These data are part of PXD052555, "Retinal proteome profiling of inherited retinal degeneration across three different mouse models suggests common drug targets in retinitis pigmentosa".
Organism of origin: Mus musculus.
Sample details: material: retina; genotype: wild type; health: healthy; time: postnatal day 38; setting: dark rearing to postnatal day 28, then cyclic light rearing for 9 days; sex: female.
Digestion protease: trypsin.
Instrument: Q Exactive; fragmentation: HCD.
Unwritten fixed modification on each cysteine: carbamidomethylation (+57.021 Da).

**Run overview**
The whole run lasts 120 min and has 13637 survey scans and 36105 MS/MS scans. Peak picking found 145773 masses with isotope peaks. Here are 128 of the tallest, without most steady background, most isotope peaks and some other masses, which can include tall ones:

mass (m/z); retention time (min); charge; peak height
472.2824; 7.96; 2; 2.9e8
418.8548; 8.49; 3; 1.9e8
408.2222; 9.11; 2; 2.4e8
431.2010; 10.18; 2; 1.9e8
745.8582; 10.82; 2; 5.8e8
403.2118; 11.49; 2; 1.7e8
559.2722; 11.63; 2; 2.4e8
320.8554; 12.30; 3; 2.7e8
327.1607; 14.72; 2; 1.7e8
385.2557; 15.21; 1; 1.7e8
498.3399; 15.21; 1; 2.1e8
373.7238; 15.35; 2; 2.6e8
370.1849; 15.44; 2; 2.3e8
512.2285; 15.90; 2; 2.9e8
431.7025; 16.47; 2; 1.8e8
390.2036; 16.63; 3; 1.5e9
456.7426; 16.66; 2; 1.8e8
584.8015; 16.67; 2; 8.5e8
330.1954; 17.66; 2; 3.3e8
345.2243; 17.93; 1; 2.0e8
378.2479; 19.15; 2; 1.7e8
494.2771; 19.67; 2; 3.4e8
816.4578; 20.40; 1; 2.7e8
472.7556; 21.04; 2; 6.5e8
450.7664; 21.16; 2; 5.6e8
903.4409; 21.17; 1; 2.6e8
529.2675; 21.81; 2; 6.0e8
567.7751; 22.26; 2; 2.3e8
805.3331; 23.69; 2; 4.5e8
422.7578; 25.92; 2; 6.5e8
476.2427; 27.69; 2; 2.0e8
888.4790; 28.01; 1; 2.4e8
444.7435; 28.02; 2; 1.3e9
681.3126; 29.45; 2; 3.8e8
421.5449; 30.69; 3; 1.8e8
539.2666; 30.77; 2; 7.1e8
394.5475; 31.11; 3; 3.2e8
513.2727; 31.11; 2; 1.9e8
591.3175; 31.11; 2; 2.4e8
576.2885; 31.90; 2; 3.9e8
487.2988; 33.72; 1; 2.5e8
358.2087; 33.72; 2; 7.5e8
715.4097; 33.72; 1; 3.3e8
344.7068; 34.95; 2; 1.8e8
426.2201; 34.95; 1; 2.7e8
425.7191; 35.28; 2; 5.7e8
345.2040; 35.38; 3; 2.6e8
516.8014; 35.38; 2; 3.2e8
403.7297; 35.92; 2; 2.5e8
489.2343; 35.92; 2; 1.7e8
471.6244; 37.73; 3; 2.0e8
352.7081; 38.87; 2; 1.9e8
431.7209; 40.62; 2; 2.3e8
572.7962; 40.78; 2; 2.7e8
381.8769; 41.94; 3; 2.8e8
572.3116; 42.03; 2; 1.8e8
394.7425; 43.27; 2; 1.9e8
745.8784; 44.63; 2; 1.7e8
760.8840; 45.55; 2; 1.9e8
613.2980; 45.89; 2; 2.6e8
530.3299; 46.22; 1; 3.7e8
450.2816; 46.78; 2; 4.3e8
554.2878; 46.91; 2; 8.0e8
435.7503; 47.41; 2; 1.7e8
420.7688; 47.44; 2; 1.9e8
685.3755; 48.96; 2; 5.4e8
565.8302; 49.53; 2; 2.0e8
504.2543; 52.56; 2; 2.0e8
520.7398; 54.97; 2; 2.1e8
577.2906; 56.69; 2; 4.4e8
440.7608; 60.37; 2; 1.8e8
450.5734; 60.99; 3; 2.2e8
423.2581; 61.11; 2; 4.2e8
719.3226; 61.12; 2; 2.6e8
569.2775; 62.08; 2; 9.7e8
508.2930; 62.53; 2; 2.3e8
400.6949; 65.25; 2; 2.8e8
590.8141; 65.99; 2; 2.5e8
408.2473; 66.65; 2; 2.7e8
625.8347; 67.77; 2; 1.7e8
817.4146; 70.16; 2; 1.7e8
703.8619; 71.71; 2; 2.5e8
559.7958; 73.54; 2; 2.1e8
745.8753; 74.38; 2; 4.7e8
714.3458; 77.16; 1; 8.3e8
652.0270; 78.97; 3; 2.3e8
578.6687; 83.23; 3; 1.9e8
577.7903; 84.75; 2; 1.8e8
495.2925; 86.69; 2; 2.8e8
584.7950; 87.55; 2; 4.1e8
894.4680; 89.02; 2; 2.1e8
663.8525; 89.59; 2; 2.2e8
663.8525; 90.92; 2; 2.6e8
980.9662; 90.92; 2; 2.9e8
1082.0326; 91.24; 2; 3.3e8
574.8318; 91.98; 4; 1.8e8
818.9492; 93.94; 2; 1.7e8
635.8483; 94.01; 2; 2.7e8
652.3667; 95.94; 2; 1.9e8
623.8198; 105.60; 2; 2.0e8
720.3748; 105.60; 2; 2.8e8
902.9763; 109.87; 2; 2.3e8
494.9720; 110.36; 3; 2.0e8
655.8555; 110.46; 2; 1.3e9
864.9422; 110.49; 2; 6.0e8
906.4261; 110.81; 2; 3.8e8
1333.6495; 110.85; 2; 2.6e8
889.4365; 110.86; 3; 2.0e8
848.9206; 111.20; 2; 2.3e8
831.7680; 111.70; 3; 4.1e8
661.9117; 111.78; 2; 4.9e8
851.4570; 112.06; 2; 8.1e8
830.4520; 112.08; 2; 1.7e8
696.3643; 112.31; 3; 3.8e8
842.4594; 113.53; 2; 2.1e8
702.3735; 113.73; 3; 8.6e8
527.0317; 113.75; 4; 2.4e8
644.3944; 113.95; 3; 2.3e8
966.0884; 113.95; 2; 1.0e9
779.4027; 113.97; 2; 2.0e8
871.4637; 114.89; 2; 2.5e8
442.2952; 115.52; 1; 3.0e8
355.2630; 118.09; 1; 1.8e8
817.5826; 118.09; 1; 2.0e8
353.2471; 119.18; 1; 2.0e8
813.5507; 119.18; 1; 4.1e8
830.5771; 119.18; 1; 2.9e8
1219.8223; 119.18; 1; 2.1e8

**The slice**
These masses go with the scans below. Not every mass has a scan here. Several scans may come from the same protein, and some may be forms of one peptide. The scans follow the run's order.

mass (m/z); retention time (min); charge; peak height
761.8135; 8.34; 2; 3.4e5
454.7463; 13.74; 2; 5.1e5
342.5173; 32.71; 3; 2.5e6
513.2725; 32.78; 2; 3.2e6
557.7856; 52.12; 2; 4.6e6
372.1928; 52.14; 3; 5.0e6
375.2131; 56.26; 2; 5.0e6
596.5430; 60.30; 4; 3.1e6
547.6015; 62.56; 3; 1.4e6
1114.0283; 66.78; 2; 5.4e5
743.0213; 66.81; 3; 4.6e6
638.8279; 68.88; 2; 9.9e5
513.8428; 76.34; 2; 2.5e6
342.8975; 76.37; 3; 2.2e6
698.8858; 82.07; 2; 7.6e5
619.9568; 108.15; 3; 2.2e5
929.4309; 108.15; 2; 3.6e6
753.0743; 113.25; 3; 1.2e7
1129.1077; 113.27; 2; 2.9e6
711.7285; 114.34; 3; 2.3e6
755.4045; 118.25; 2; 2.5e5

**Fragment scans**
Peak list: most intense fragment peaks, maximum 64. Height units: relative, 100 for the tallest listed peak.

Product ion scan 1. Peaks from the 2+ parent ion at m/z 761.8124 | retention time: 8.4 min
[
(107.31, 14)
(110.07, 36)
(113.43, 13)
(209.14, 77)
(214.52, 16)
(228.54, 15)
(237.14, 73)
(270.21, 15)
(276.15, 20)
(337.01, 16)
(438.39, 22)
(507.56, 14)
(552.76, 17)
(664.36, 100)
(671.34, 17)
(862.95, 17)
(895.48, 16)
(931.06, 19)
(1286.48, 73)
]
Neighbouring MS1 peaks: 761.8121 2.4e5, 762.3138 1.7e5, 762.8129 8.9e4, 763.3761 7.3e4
Call: HVSSNASDSESSCR (0.60)
Source protein: Discs large MAGUK scaffold protein 2 (Dlg2, A0A571BEK3), if the peptide is right
Fragment matches: [(209.14, "a2"), (237.14, "b2"), (1286.48, "y12"), (110.07, "imm(H)")]

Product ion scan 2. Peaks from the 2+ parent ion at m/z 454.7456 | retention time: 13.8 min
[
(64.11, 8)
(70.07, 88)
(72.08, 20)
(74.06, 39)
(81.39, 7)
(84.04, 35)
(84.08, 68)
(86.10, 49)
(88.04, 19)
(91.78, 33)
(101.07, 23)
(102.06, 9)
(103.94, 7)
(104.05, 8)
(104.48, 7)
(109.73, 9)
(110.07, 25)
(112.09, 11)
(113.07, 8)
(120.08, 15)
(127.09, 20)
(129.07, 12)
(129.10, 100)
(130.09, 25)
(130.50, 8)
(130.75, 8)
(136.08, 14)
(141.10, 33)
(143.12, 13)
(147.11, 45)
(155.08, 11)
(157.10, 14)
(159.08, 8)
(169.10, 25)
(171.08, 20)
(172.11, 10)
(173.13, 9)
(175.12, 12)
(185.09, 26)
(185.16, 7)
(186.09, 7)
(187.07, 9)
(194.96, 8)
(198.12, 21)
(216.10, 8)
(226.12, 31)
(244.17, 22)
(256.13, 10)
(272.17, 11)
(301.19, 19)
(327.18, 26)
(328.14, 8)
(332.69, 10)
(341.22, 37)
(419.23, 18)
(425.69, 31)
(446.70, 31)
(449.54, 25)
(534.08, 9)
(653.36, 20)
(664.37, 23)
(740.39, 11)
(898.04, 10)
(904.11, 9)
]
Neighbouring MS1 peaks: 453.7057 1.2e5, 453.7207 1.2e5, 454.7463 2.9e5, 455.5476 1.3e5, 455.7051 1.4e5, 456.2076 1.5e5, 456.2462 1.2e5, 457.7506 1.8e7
Call: APSPSQPPK (0.99)
Source protein: Sister chromatid cohesion protein PDS5 homolog B (Pds5b, Q4VA53)
Fragment matches: [(129.10, "y1-H2O"), (70.07, "imm(P)"), (84.08, "imm(K-NH3)"), (147.11, "y1"), (341.22, "y3"), (84.04, "imm(Q-NH3)"), (141.10, "a2"), (327.18, "y6 2+"), (169.10, "b2"), (130.09, "y1-NH3"), (101.07, "imm(Q)"), (244.17, "y2"), (653.36, "y6"), (419.23, "y8 2+"), (740.39, "y7"), (256.13, "b3")]

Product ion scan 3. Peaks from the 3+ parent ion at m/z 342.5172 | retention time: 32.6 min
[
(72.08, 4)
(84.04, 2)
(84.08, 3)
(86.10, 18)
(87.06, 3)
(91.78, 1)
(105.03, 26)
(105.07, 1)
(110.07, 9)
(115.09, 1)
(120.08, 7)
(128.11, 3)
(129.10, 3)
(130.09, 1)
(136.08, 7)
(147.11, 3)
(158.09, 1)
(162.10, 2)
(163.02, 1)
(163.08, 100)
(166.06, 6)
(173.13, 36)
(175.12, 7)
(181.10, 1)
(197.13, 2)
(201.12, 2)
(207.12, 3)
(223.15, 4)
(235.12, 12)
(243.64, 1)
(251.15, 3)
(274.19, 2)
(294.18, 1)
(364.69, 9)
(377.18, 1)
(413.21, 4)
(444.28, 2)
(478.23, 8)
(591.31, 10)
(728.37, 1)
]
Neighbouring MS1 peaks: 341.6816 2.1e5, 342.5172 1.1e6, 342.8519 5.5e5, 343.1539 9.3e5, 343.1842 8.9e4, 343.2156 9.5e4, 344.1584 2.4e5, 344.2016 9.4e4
Call: SIPHITSDR (0.99)
Source protein: Dihydropyrimidinase-related protein 1 (Crmp1, P97427)
Fragment matches: [(173.13, "a2"), (86.10, "imm(L/I)"), (591.31, "y5"), (364.69, "y6 2+"), (110.07, "imm(H)"), (478.23, "y4"), (175.12, "y1"), (413.21, "y7 2+"), (201.12, "b2"), (728.37, "y6"), (158.09, "y1-NH3"), (377.18, "y3")]

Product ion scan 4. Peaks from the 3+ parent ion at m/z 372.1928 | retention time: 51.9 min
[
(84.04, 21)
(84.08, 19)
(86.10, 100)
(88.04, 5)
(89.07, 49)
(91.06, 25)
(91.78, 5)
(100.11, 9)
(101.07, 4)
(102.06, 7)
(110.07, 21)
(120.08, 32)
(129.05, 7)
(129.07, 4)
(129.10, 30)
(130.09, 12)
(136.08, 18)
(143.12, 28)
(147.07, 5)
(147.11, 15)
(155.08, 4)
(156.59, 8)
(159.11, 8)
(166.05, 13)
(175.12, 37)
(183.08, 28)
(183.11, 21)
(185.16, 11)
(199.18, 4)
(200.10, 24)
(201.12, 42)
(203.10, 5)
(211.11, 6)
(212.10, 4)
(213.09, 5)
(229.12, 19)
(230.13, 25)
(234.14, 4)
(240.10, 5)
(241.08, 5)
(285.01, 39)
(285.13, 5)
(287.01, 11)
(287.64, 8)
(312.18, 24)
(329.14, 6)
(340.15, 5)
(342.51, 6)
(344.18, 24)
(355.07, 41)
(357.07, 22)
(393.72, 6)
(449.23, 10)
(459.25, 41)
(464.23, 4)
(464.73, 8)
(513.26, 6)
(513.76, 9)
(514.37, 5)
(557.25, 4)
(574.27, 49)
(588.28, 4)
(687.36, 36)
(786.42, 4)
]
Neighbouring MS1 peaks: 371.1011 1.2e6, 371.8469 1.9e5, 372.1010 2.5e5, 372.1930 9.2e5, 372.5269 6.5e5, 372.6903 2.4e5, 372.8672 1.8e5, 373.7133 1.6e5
Call: AQEVLDFHR (0.99)
Source protein: Retinol-binding protein 3 (Rbp3, P49194)
Fragment matches: [(86.10, "imm(L/I)"), (574.27, "y4"), (201.12, "internal EV-CO"), (459.25, "y3"), (175.12, "y1"), (687.36, "y5"), (120.08, "imm(F)"), (183.08, "b2-NH3"), (230.13, "y3 2+"), (312.18, "y2"), (344.18, "y5 2+"), (200.10, "b2"), (110.07, "imm(H)"), (84.04, "imm(E-H2O)"), (229.12, "internal EV"), (449.23, "y7-H2O 2+"), (513.76, "y8-NH3 2+"), (287.64, "y4 2+"), (156.59, "y2 2+"), (102.06, "imm(E)"), (211.11, "internal EV-H2O"), (329.14, "b3"), (513.26, "y8-H2O 2+"), (393.72, "y6 2+"), (285.13, "internal FH"), (88.04, "imm(D)"), (101.07, "imm(Q)"), (786.42, "y6"), (557.25, "y4-NH3")]

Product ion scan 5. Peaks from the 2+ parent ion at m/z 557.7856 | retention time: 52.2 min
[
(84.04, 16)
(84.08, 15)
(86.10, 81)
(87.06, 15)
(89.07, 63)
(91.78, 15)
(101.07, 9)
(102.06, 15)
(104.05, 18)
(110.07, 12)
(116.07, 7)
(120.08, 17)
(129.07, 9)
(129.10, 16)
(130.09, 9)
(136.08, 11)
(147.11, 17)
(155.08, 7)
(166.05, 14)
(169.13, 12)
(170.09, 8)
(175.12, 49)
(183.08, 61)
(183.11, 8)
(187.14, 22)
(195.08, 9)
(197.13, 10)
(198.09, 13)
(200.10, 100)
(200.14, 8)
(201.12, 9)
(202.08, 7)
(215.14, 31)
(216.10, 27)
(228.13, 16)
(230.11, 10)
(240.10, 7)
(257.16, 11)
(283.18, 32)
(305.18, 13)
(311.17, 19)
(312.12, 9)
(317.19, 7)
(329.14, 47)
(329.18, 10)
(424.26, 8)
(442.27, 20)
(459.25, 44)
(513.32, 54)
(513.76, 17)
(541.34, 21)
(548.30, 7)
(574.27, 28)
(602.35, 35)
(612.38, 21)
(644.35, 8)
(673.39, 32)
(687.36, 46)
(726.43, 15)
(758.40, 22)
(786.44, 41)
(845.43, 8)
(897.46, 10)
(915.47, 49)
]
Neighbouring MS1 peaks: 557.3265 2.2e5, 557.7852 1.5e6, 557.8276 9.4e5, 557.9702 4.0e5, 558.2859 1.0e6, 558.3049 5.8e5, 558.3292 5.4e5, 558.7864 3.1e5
Same neutral mass as scan 4, at another charge and at about the same time. Shared peaks include that scan's b2, b3, y1, y3, y4 and y5.
Call: AQEVLDFHR (0.99)
Source protein: Retinol-binding protein 3 (Rbp3, P49194)
Fragment matches: [(200.10, "b2"), (86.10, "imm(L/I)"), (183.08, "b2-NH3"), (175.12, "y1"), (915.47, "y7"), (329.14, "b3"), (687.36, "y5"), (459.25, "y3"), (574.27, "y4"), (120.08, "imm(F)"), (513.76, "y8-NH3 2+"), (84.04, "imm(E-H2O)"), (102.06, "imm(E)"), (110.07, "imm(H)"), (897.46, "y7-H2O"), (312.12, "b3-NH3"), (101.07, "imm(Q)")]
Another precursor seems to contribute: RTALVANTSNMPVAAR (3+), giving y3 317.19, b4 442.27, y5 513.32, b5 541.34, b6 612.38, y6 644.35, b7 726.43, y7 758.40, y8 845.43

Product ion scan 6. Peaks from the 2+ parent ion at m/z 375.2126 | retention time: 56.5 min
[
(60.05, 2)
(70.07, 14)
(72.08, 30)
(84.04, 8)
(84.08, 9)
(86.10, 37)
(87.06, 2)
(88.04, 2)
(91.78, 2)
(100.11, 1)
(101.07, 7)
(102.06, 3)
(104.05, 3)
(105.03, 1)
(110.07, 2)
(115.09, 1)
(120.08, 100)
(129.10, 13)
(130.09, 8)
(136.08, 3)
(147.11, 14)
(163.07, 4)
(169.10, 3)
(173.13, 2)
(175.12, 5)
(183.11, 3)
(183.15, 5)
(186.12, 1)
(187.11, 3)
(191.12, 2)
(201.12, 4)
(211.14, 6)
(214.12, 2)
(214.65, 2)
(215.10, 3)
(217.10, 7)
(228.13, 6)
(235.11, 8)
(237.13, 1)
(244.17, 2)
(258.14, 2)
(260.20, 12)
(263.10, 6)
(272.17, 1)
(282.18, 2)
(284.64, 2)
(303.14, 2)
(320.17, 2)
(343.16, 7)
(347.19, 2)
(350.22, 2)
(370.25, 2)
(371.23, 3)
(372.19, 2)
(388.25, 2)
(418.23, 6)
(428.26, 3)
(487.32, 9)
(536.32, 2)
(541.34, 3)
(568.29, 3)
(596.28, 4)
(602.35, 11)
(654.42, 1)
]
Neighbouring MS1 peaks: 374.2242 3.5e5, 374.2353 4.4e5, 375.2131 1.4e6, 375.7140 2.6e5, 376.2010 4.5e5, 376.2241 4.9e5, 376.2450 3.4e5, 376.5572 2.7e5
Call: unassigned

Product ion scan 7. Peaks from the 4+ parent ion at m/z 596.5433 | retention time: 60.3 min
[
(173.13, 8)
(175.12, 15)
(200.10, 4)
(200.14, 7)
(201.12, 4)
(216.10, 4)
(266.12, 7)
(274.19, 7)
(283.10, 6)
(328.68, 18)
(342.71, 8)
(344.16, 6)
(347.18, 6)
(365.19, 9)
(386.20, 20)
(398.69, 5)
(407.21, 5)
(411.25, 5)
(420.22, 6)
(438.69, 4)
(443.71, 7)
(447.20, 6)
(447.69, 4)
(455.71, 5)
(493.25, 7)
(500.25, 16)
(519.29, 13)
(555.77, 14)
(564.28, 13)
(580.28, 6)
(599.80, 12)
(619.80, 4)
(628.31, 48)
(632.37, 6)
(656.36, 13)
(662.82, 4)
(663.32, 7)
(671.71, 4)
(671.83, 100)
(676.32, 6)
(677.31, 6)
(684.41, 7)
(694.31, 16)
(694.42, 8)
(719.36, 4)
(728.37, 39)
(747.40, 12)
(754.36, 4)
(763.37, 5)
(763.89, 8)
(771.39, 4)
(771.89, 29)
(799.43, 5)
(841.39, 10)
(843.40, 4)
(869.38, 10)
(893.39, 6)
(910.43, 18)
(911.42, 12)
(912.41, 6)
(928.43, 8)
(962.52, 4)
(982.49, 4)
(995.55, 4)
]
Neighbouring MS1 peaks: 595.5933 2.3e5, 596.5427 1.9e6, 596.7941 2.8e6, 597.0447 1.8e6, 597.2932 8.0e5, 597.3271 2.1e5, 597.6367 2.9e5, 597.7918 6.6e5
Call: NLHQSNFSLSGAQIDDNNPRR (0.99)
Source protein: Dihydropyrimidinase-related protein 1 (Crmp1, P97427)
Fragment matches: [(671.83, "y12 2+"), (628.31, "y11 2+"), (728.37, "y13 2+"), (771.89, "y14 2+"), (386.20, "y6 2+"), (328.68, "y5 2+"), (910.43, "b8-H2O"), (500.25, "y8 2+"), (175.12, "y1"), (555.77, "b10-H2O 2+"), (656.36, "y5"), (564.28, "y9 2+"), (599.80, "y10 2+"), (841.39, "b7"), (869.38, "y7-NH3"), (365.19, "b3"), (173.13, "internal SL-CO"), (928.43, "b8"), (443.71, "y7 2+"), (493.25, "b4"), (663.32, "y12-NH3 2+"), (266.12, "internal HQ"), (200.14, "a2"), (580.28, "b5"), (912.41, "b17-H2O 2+"), (676.32, "b6-H2O"), (347.18, "b3-H2O"), (344.16, "internal SGAQ"), (455.71, "b8-H2O 2+"), (763.37, "y14-NH3 2+"), (411.25, "y3-NH3"), (771.39, "y6"), (200.10, "internal AQ"), (619.80, "b12-H2O 2+"), (201.12, "internal SL"), (754.36, "y6-NH3"), (662.82, "y12-H2O 2+"), (719.36, "y13-H2O 2+"), (216.10, "internal QS")]

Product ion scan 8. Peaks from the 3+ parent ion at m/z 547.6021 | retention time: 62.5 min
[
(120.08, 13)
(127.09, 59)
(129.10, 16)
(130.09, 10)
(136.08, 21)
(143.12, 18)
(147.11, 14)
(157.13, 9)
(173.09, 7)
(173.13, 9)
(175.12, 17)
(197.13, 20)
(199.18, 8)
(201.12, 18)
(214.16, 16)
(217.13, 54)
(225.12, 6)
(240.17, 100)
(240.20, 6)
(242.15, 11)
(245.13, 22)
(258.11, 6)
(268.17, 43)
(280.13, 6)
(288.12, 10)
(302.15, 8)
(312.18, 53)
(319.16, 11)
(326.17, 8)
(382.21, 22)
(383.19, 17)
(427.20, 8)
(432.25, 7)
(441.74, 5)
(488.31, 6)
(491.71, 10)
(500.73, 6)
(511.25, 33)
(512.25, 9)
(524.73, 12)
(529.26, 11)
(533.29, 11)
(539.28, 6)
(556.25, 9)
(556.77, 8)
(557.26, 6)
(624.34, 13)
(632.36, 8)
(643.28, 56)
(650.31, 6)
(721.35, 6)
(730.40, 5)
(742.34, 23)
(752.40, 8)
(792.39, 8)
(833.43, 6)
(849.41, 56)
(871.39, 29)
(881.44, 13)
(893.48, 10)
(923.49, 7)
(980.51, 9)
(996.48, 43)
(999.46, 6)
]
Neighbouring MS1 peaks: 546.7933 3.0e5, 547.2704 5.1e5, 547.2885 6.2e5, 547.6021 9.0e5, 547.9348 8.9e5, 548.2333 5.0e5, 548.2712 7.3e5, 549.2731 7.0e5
Call: QLTADLQEVSEDHR (0.99)
Source protein: Retinol-binding protein 3 (Rbp3, P49194)
Fragment matches: [(643.28, "y5"), (312.18, "y2"), (511.25, "b5-H2O"), (871.39, "y7"), (742.34, "y6"), (175.12, "y1"), (214.16, "a2"), (624.34, "b6-H2O"), (881.44, "b8-H2O"), (242.15, "b2"), (529.26, "b5"), (288.12, "internal TAD"), (491.71, "y8-NH3 2+"), (556.25, "y4"), (980.51, "b9-H2O"), (326.17, "b3-NH3"), (427.20, "y3"), (752.40, "b7-H2O"), (556.77, "y9 2+"), (999.46, "y8"), (225.12, "b2-NH3")]

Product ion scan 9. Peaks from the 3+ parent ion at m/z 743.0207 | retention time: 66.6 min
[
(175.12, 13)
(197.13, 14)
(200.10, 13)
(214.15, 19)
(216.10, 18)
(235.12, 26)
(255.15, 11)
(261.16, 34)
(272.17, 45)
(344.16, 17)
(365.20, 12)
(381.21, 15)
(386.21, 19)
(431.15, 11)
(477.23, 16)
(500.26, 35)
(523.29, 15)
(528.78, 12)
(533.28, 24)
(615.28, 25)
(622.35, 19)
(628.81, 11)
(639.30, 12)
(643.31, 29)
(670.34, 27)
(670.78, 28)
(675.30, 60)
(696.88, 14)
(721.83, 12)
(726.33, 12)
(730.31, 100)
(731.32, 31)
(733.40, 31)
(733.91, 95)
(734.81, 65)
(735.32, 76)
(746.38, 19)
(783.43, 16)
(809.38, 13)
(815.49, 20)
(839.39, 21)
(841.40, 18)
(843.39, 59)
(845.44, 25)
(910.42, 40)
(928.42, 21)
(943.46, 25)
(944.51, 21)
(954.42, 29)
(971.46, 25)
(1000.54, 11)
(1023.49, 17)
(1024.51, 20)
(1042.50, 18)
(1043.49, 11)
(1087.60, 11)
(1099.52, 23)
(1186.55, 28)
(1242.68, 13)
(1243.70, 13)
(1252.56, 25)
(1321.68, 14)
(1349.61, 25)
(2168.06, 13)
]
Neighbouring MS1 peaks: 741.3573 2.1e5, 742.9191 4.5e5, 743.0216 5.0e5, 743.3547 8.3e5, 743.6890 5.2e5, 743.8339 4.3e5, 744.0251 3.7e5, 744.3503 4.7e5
Relative to scan 7, this peptide measures about 156.10 Da lighter. Recurring here: that scan's b3, b7, b8 and y1. Moved by the same mass: that scan's y5 to 500.26 (y4 here), y6 to 615.28 (y5 here).
Call: NLHQSNFSLSGAQIDDNNPR (0.99)
Source protein: Dihydropyrimidinase-related protein 1 (Crmp1, P97427)
Fragment matches: [(730.31, "y6"), (843.39, "y7"), (272.17, "y2"), (910.42, "b8-H2O"), (500.26, "y4"), (954.42, "y8-NH3"), (1186.55, "y11"), (615.28, "y5"), (971.46, "y8"), (1099.52, "y10"), (928.42, "b8"), (386.21, "y3"), (1042.50, "y9"), (841.40, "b7"), (216.10, "internal SGA"), (344.16, "internal SGAQ"), (1023.49, "b9-H2O"), (477.23, "y8-H2O 2+"), (175.12, "y1"), (365.20, "b3"), (628.81, "b12 2+"), (255.15, "y2-NH3")]

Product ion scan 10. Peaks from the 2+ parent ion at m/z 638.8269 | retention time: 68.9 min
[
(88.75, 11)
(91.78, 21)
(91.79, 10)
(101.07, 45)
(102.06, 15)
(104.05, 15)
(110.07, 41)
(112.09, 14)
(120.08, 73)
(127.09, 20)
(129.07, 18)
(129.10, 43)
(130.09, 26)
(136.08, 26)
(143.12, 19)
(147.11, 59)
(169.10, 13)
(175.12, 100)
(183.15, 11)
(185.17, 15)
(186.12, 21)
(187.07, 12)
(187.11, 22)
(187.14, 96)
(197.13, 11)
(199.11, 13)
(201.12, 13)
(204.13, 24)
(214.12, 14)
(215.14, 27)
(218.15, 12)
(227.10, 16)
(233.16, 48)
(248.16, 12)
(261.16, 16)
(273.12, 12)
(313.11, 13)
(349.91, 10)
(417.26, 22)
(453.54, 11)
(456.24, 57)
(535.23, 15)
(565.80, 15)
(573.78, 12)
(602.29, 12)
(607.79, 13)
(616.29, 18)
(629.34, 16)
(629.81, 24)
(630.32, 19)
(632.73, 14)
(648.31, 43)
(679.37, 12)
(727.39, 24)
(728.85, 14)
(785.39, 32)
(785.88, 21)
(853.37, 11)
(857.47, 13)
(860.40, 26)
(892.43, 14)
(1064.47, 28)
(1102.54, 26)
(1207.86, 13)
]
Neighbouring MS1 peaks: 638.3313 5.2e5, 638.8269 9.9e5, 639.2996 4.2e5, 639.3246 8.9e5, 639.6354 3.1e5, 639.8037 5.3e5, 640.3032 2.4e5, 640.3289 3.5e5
Call: LFRPDLNMDR (0.98)
Source protein: Branched-chain-amino-acid aminotransferase, cytosolic (Bcat1, P24288)
Fragment matches: [(175.12, "y1"), (120.08, "imm(F)"), (233.16, "a2"), (648.31, "y5"), (1102.54, "b9"), (860.40, "y7"), (417.26, "b3"), (630.32, "prec-NH3 2+"), (629.34, "b5"), (261.16, "b2"), (104.05, "imm(M)"), (535.23, "y4"), (112.09, "imm(R-NH3)"), (573.78, "y9-NH3 2+"), (273.12, "y2-NH3")]

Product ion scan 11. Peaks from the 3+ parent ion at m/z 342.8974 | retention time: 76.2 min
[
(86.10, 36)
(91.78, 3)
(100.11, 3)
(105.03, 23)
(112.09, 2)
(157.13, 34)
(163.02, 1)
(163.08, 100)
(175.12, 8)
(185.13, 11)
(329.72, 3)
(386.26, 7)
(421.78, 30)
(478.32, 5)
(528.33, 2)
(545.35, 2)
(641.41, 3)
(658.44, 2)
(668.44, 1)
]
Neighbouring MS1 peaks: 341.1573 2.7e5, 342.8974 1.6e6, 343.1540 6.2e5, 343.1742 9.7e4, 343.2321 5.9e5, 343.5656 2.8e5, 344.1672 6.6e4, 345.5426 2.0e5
Call: ALAILTLRR (0.99)
Source protein: Retinol-binding protein 3 (Rbp3, P49194)
Fragment matches: [(86.10, "imm(L/I)"), (157.13, "a2"), (421.78, "y7 2+"), (185.13, "b2"), (175.12, "y1"), (386.26, "y6 2+"), (478.32, "y8 2+"), (329.72, "y5 2+"), (641.41, "y5-NH3"), (528.33, "y4-NH3"), (545.35, "y4"), (658.44, "y5"), (112.09, "imm(R-NH3)")]

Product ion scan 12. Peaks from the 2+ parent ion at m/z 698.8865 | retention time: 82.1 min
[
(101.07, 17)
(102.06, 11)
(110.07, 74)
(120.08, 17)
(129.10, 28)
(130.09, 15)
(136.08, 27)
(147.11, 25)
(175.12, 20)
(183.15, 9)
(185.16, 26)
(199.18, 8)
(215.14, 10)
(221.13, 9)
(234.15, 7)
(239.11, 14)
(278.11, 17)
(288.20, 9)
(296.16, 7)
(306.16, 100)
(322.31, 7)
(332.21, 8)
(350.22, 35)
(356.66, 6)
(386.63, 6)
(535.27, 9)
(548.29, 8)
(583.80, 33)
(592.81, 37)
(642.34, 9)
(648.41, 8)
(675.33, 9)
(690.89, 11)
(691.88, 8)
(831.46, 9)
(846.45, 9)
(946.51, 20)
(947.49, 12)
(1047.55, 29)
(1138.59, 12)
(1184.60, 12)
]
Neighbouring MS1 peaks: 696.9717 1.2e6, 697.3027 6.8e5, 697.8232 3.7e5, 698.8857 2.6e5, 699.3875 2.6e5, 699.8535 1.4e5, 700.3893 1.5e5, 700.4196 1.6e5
Call: IVHTDALIIDMR (0.99)
Source protein: Retinol-binding protein 3 (Rbp3, P49194)
Fragment matches: [(306.16, "y2"), (110.07, "imm(H)"), (592.81, "y10 2+"), (350.22, "b3"), (583.80, "y10-H2O 2+"), (1047.55, "y9"), (185.16, "a2"), (175.12, "y1"), (946.51, "y8"), (239.11, "internal HT"), (1184.60, "y10"), (642.34, "y11 2+"), (831.46, "y7"), (332.21, "b3-H2O")]

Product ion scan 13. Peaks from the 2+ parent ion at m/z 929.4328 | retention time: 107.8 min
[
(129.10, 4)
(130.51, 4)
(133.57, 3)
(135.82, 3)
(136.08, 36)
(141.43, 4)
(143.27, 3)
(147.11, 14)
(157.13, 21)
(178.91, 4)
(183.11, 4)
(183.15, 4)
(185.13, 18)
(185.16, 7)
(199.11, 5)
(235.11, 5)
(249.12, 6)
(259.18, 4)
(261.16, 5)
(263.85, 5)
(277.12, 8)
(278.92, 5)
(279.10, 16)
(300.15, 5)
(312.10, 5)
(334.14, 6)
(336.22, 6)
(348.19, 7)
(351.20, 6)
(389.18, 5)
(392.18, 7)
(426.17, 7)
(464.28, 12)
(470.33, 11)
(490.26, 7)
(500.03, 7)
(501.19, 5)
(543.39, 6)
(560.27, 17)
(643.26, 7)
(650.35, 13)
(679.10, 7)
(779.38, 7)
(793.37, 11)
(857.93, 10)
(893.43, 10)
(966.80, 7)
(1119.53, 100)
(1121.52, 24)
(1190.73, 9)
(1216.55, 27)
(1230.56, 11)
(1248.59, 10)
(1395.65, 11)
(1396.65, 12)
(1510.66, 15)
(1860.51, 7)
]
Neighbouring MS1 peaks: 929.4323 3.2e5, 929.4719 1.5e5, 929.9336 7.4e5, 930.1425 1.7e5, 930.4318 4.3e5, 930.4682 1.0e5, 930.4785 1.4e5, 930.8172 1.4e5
Call: ALYDFEPENEGELGFK (0.99)
Source protein: Endophilin-A1 (Sh3gl2, Q62420)
Fragment matches: [(1119.53, "y10"), (136.08, "imm(Y)"), (157.13, "a2"), (185.13, "b2"), (560.27, "y10 2+"), (279.10, "internal YD"), (1510.66, "y13"), (147.11, "y1"), (650.35, "y6"), (1396.65, "y12 13C"), (464.28, "y4"), (1230.56, "y11-H2O"), (1395.65, "y12"), (1248.59, "y11"), (893.43, "y8"), (277.12, "internal FE"), (392.18, "internal LYD"), (426.17, "internal YDF"), (348.19, "b3"), (249.12, "internal FE-CO"), (351.20, "y3"), (300.15, "internal GEL"), (129.10, "y1-H2O")]

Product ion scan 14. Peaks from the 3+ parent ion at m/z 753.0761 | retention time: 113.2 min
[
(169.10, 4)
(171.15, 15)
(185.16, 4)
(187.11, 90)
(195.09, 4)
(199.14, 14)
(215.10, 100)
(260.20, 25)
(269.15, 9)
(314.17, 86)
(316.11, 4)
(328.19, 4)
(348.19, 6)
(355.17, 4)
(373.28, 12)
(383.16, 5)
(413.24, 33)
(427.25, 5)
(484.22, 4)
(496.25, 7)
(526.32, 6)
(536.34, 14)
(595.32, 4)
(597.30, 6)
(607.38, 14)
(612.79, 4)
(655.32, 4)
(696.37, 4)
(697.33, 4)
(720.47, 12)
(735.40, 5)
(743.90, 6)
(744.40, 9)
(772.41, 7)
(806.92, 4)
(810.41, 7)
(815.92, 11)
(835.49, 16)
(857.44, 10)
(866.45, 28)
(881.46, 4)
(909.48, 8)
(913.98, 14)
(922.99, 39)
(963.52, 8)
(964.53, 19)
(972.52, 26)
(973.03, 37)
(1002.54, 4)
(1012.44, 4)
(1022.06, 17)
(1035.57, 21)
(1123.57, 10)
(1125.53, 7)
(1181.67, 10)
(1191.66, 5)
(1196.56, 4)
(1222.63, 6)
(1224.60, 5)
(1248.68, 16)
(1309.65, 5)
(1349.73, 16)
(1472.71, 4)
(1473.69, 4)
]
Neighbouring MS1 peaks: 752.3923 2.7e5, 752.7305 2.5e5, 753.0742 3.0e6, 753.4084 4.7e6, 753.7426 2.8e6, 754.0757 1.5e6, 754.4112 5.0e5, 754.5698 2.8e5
Call: DVVVLTSGHTGGVAEDIAYILK (0.99)
Source protein: Retinol-binding protein 3 (Rbp3, P49194)
Fragment matches: [(215.10, "b2"), (187.11, "a2"), (314.17, "b3"), (922.99, "y18 2+"), (973.03, "y19 2+ 13C"), (413.24, "b4"), (866.45, "y17 2+"), (972.52, "y19 2+"), (260.20, "y2"), (1035.57, "y9"), (964.53, "y8"), (1022.06, "y20 2+"), (1349.73, "y13"), (835.49, "y7"), (1248.68, "y12"), (171.15, "internal VV-CO"), (199.14, "internal VV"), (536.34, "y4"), (607.38, "y5"), (913.98, "y18-H2O 2+"), (373.28, "y3"), (720.47, "y6"), (815.92, "y16 2+"), (857.44, "y17-H2O 2+"), (1123.57, "b12"), (744.40, "y14 2+ 13C"), (963.52, "y19-H2O 2+"), (772.41, "y15 2+"), (743.90, "y14 2+"), (526.32, "b5"), (1222.63, "b13"), (348.19, "internal IAY"), (383.16, "internal TSGH"), (1191.66, "y11"), (316.11, "internal AED"), (195.09, "internal GH"), (806.92, "y16-H2O 2+")]

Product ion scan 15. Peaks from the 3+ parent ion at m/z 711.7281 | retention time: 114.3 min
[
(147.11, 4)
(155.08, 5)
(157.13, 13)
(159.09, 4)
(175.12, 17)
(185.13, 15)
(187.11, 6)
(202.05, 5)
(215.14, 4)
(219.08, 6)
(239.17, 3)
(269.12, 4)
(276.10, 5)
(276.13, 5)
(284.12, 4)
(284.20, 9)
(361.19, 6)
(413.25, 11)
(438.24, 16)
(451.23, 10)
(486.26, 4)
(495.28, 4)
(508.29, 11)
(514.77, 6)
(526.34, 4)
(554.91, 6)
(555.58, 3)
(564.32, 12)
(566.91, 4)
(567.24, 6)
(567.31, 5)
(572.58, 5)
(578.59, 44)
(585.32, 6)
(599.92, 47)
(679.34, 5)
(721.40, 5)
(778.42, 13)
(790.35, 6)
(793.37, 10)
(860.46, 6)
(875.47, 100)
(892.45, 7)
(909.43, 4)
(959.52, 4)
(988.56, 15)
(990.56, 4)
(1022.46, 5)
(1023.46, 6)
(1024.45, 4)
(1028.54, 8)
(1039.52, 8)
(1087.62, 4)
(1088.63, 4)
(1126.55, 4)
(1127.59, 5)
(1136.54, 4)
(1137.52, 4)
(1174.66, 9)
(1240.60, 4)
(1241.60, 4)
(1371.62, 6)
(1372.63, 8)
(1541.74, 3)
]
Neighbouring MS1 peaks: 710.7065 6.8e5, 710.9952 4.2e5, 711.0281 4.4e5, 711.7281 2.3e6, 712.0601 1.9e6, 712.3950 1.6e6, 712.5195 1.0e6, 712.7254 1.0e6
Call: ALVDSVFQVSVLPGNVGYLR (0.99)
Source protein: Retinol-binding protein 3 (Rbp3, P49194)
Fragment matches: [(875.47, "y8"), (175.12, "y1"), (438.24, "y8 2+"), (185.13, "b2"), (988.56, "y9"), (157.13, "a2"), (778.42, "y7"), (508.29, "y4"), (1174.66, "y11"), (284.20, "b3"), (1028.54, "b10-H2O"), (860.46, "b8"), (187.11, "internal SV"), (585.32, "b6"), (721.40, "y6"), (155.08, "internal PG"), (567.31, "b6-H2O"), (1127.59, "b11-H2O"), (276.13, "internal FQ"), (959.52, "b9"), (269.12, "internal PGN"), (1088.63, "y10 13C"), (1087.62, "y10"), (486.26, "b5")]

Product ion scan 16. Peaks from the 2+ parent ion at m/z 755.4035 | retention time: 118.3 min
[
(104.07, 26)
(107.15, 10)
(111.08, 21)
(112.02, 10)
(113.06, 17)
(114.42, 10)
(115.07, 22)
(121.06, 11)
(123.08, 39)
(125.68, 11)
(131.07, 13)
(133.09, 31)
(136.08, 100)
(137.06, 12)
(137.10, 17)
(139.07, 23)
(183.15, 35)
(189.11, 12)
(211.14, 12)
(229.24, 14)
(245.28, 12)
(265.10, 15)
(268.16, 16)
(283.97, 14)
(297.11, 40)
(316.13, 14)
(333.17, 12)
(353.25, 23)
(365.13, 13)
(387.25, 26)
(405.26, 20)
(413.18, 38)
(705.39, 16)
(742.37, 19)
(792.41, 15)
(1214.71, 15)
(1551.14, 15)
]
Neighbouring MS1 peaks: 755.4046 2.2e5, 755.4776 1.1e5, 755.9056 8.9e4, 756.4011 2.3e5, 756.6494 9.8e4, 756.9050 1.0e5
Call: LGPIPFFSLLQYD (0.60)
Source protein: Adenine phosphoribosyltransferase (Aprt, P08030), if the peptide is right
Fragment matches: [(136.08, "imm(Y)"), (297.11, "y2"), (268.16, "b3")]

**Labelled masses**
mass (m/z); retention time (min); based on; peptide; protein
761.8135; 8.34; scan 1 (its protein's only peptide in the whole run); HVSSNASDSESSCR (uncertain); Dlg2, if the peptide is right (rests on one peptide)
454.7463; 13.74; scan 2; APSPSQPPK; Pds5b
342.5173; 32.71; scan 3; SIPHITSDR; Crmp1
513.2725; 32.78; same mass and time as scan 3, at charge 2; SIPHITSDR; Crmp1
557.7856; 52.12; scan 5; AQEVLDFHR; Rbp3
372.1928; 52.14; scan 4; AQEVLDFHR; Rbp3
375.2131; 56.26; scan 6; unknown; -
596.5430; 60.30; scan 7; NLHQSNFSLSGAQIDDNNPRR; Crmp1
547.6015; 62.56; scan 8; QLTADLQEVSEDHR; Rbp3
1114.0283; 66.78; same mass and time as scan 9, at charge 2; NLHQSNFSLSGAQIDDNNPR; Crmp1
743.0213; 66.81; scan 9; NLHQSNFSLSGAQIDDNNPR; Crmp1
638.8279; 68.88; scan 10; LFRPDLNMDR; Bcat1
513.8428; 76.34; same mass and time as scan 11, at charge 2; ALAILTLRR; Rbp3
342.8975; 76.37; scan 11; ALAILTLRR; Rbp3
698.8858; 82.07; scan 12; IVHTDALIIDMR; Rbp3
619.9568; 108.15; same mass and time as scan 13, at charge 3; ALYDFEPENEGELGFK; Sh3gl2
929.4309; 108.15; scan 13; ALYDFEPENEGELGFK; Sh3gl2
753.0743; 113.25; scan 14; DVVVLTSGHTGGVAEDIAYILK; Rbp3
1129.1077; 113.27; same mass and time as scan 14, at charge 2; DVVVLTSGHTGGVAEDIAYILK; Rbp3
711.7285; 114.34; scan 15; ALVDSVFQVSVLPGNVGYLR; Rbp3
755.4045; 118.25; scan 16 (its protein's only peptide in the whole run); LGPIPFFSLLQYD (uncertain); Aprt, if the peptide is right (rests on one peptide)

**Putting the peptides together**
- Scans 3, 7 and 9: 3 peptides of Dihydropyrimidinase-related protein 1 (Crmp1, P97427). These scans cover residues 8-16 and 533-553 of its 572 residues.
- Scans 4, 5, 8, 11, 12, 14 and 15: 6 peptides of Retinol-binding protein 3 (Rbp3, P49194). These scans cover residues 226-247, 316-324, 422-441, 624-632, 683-696 and 1069-1080 of its 1234 residues.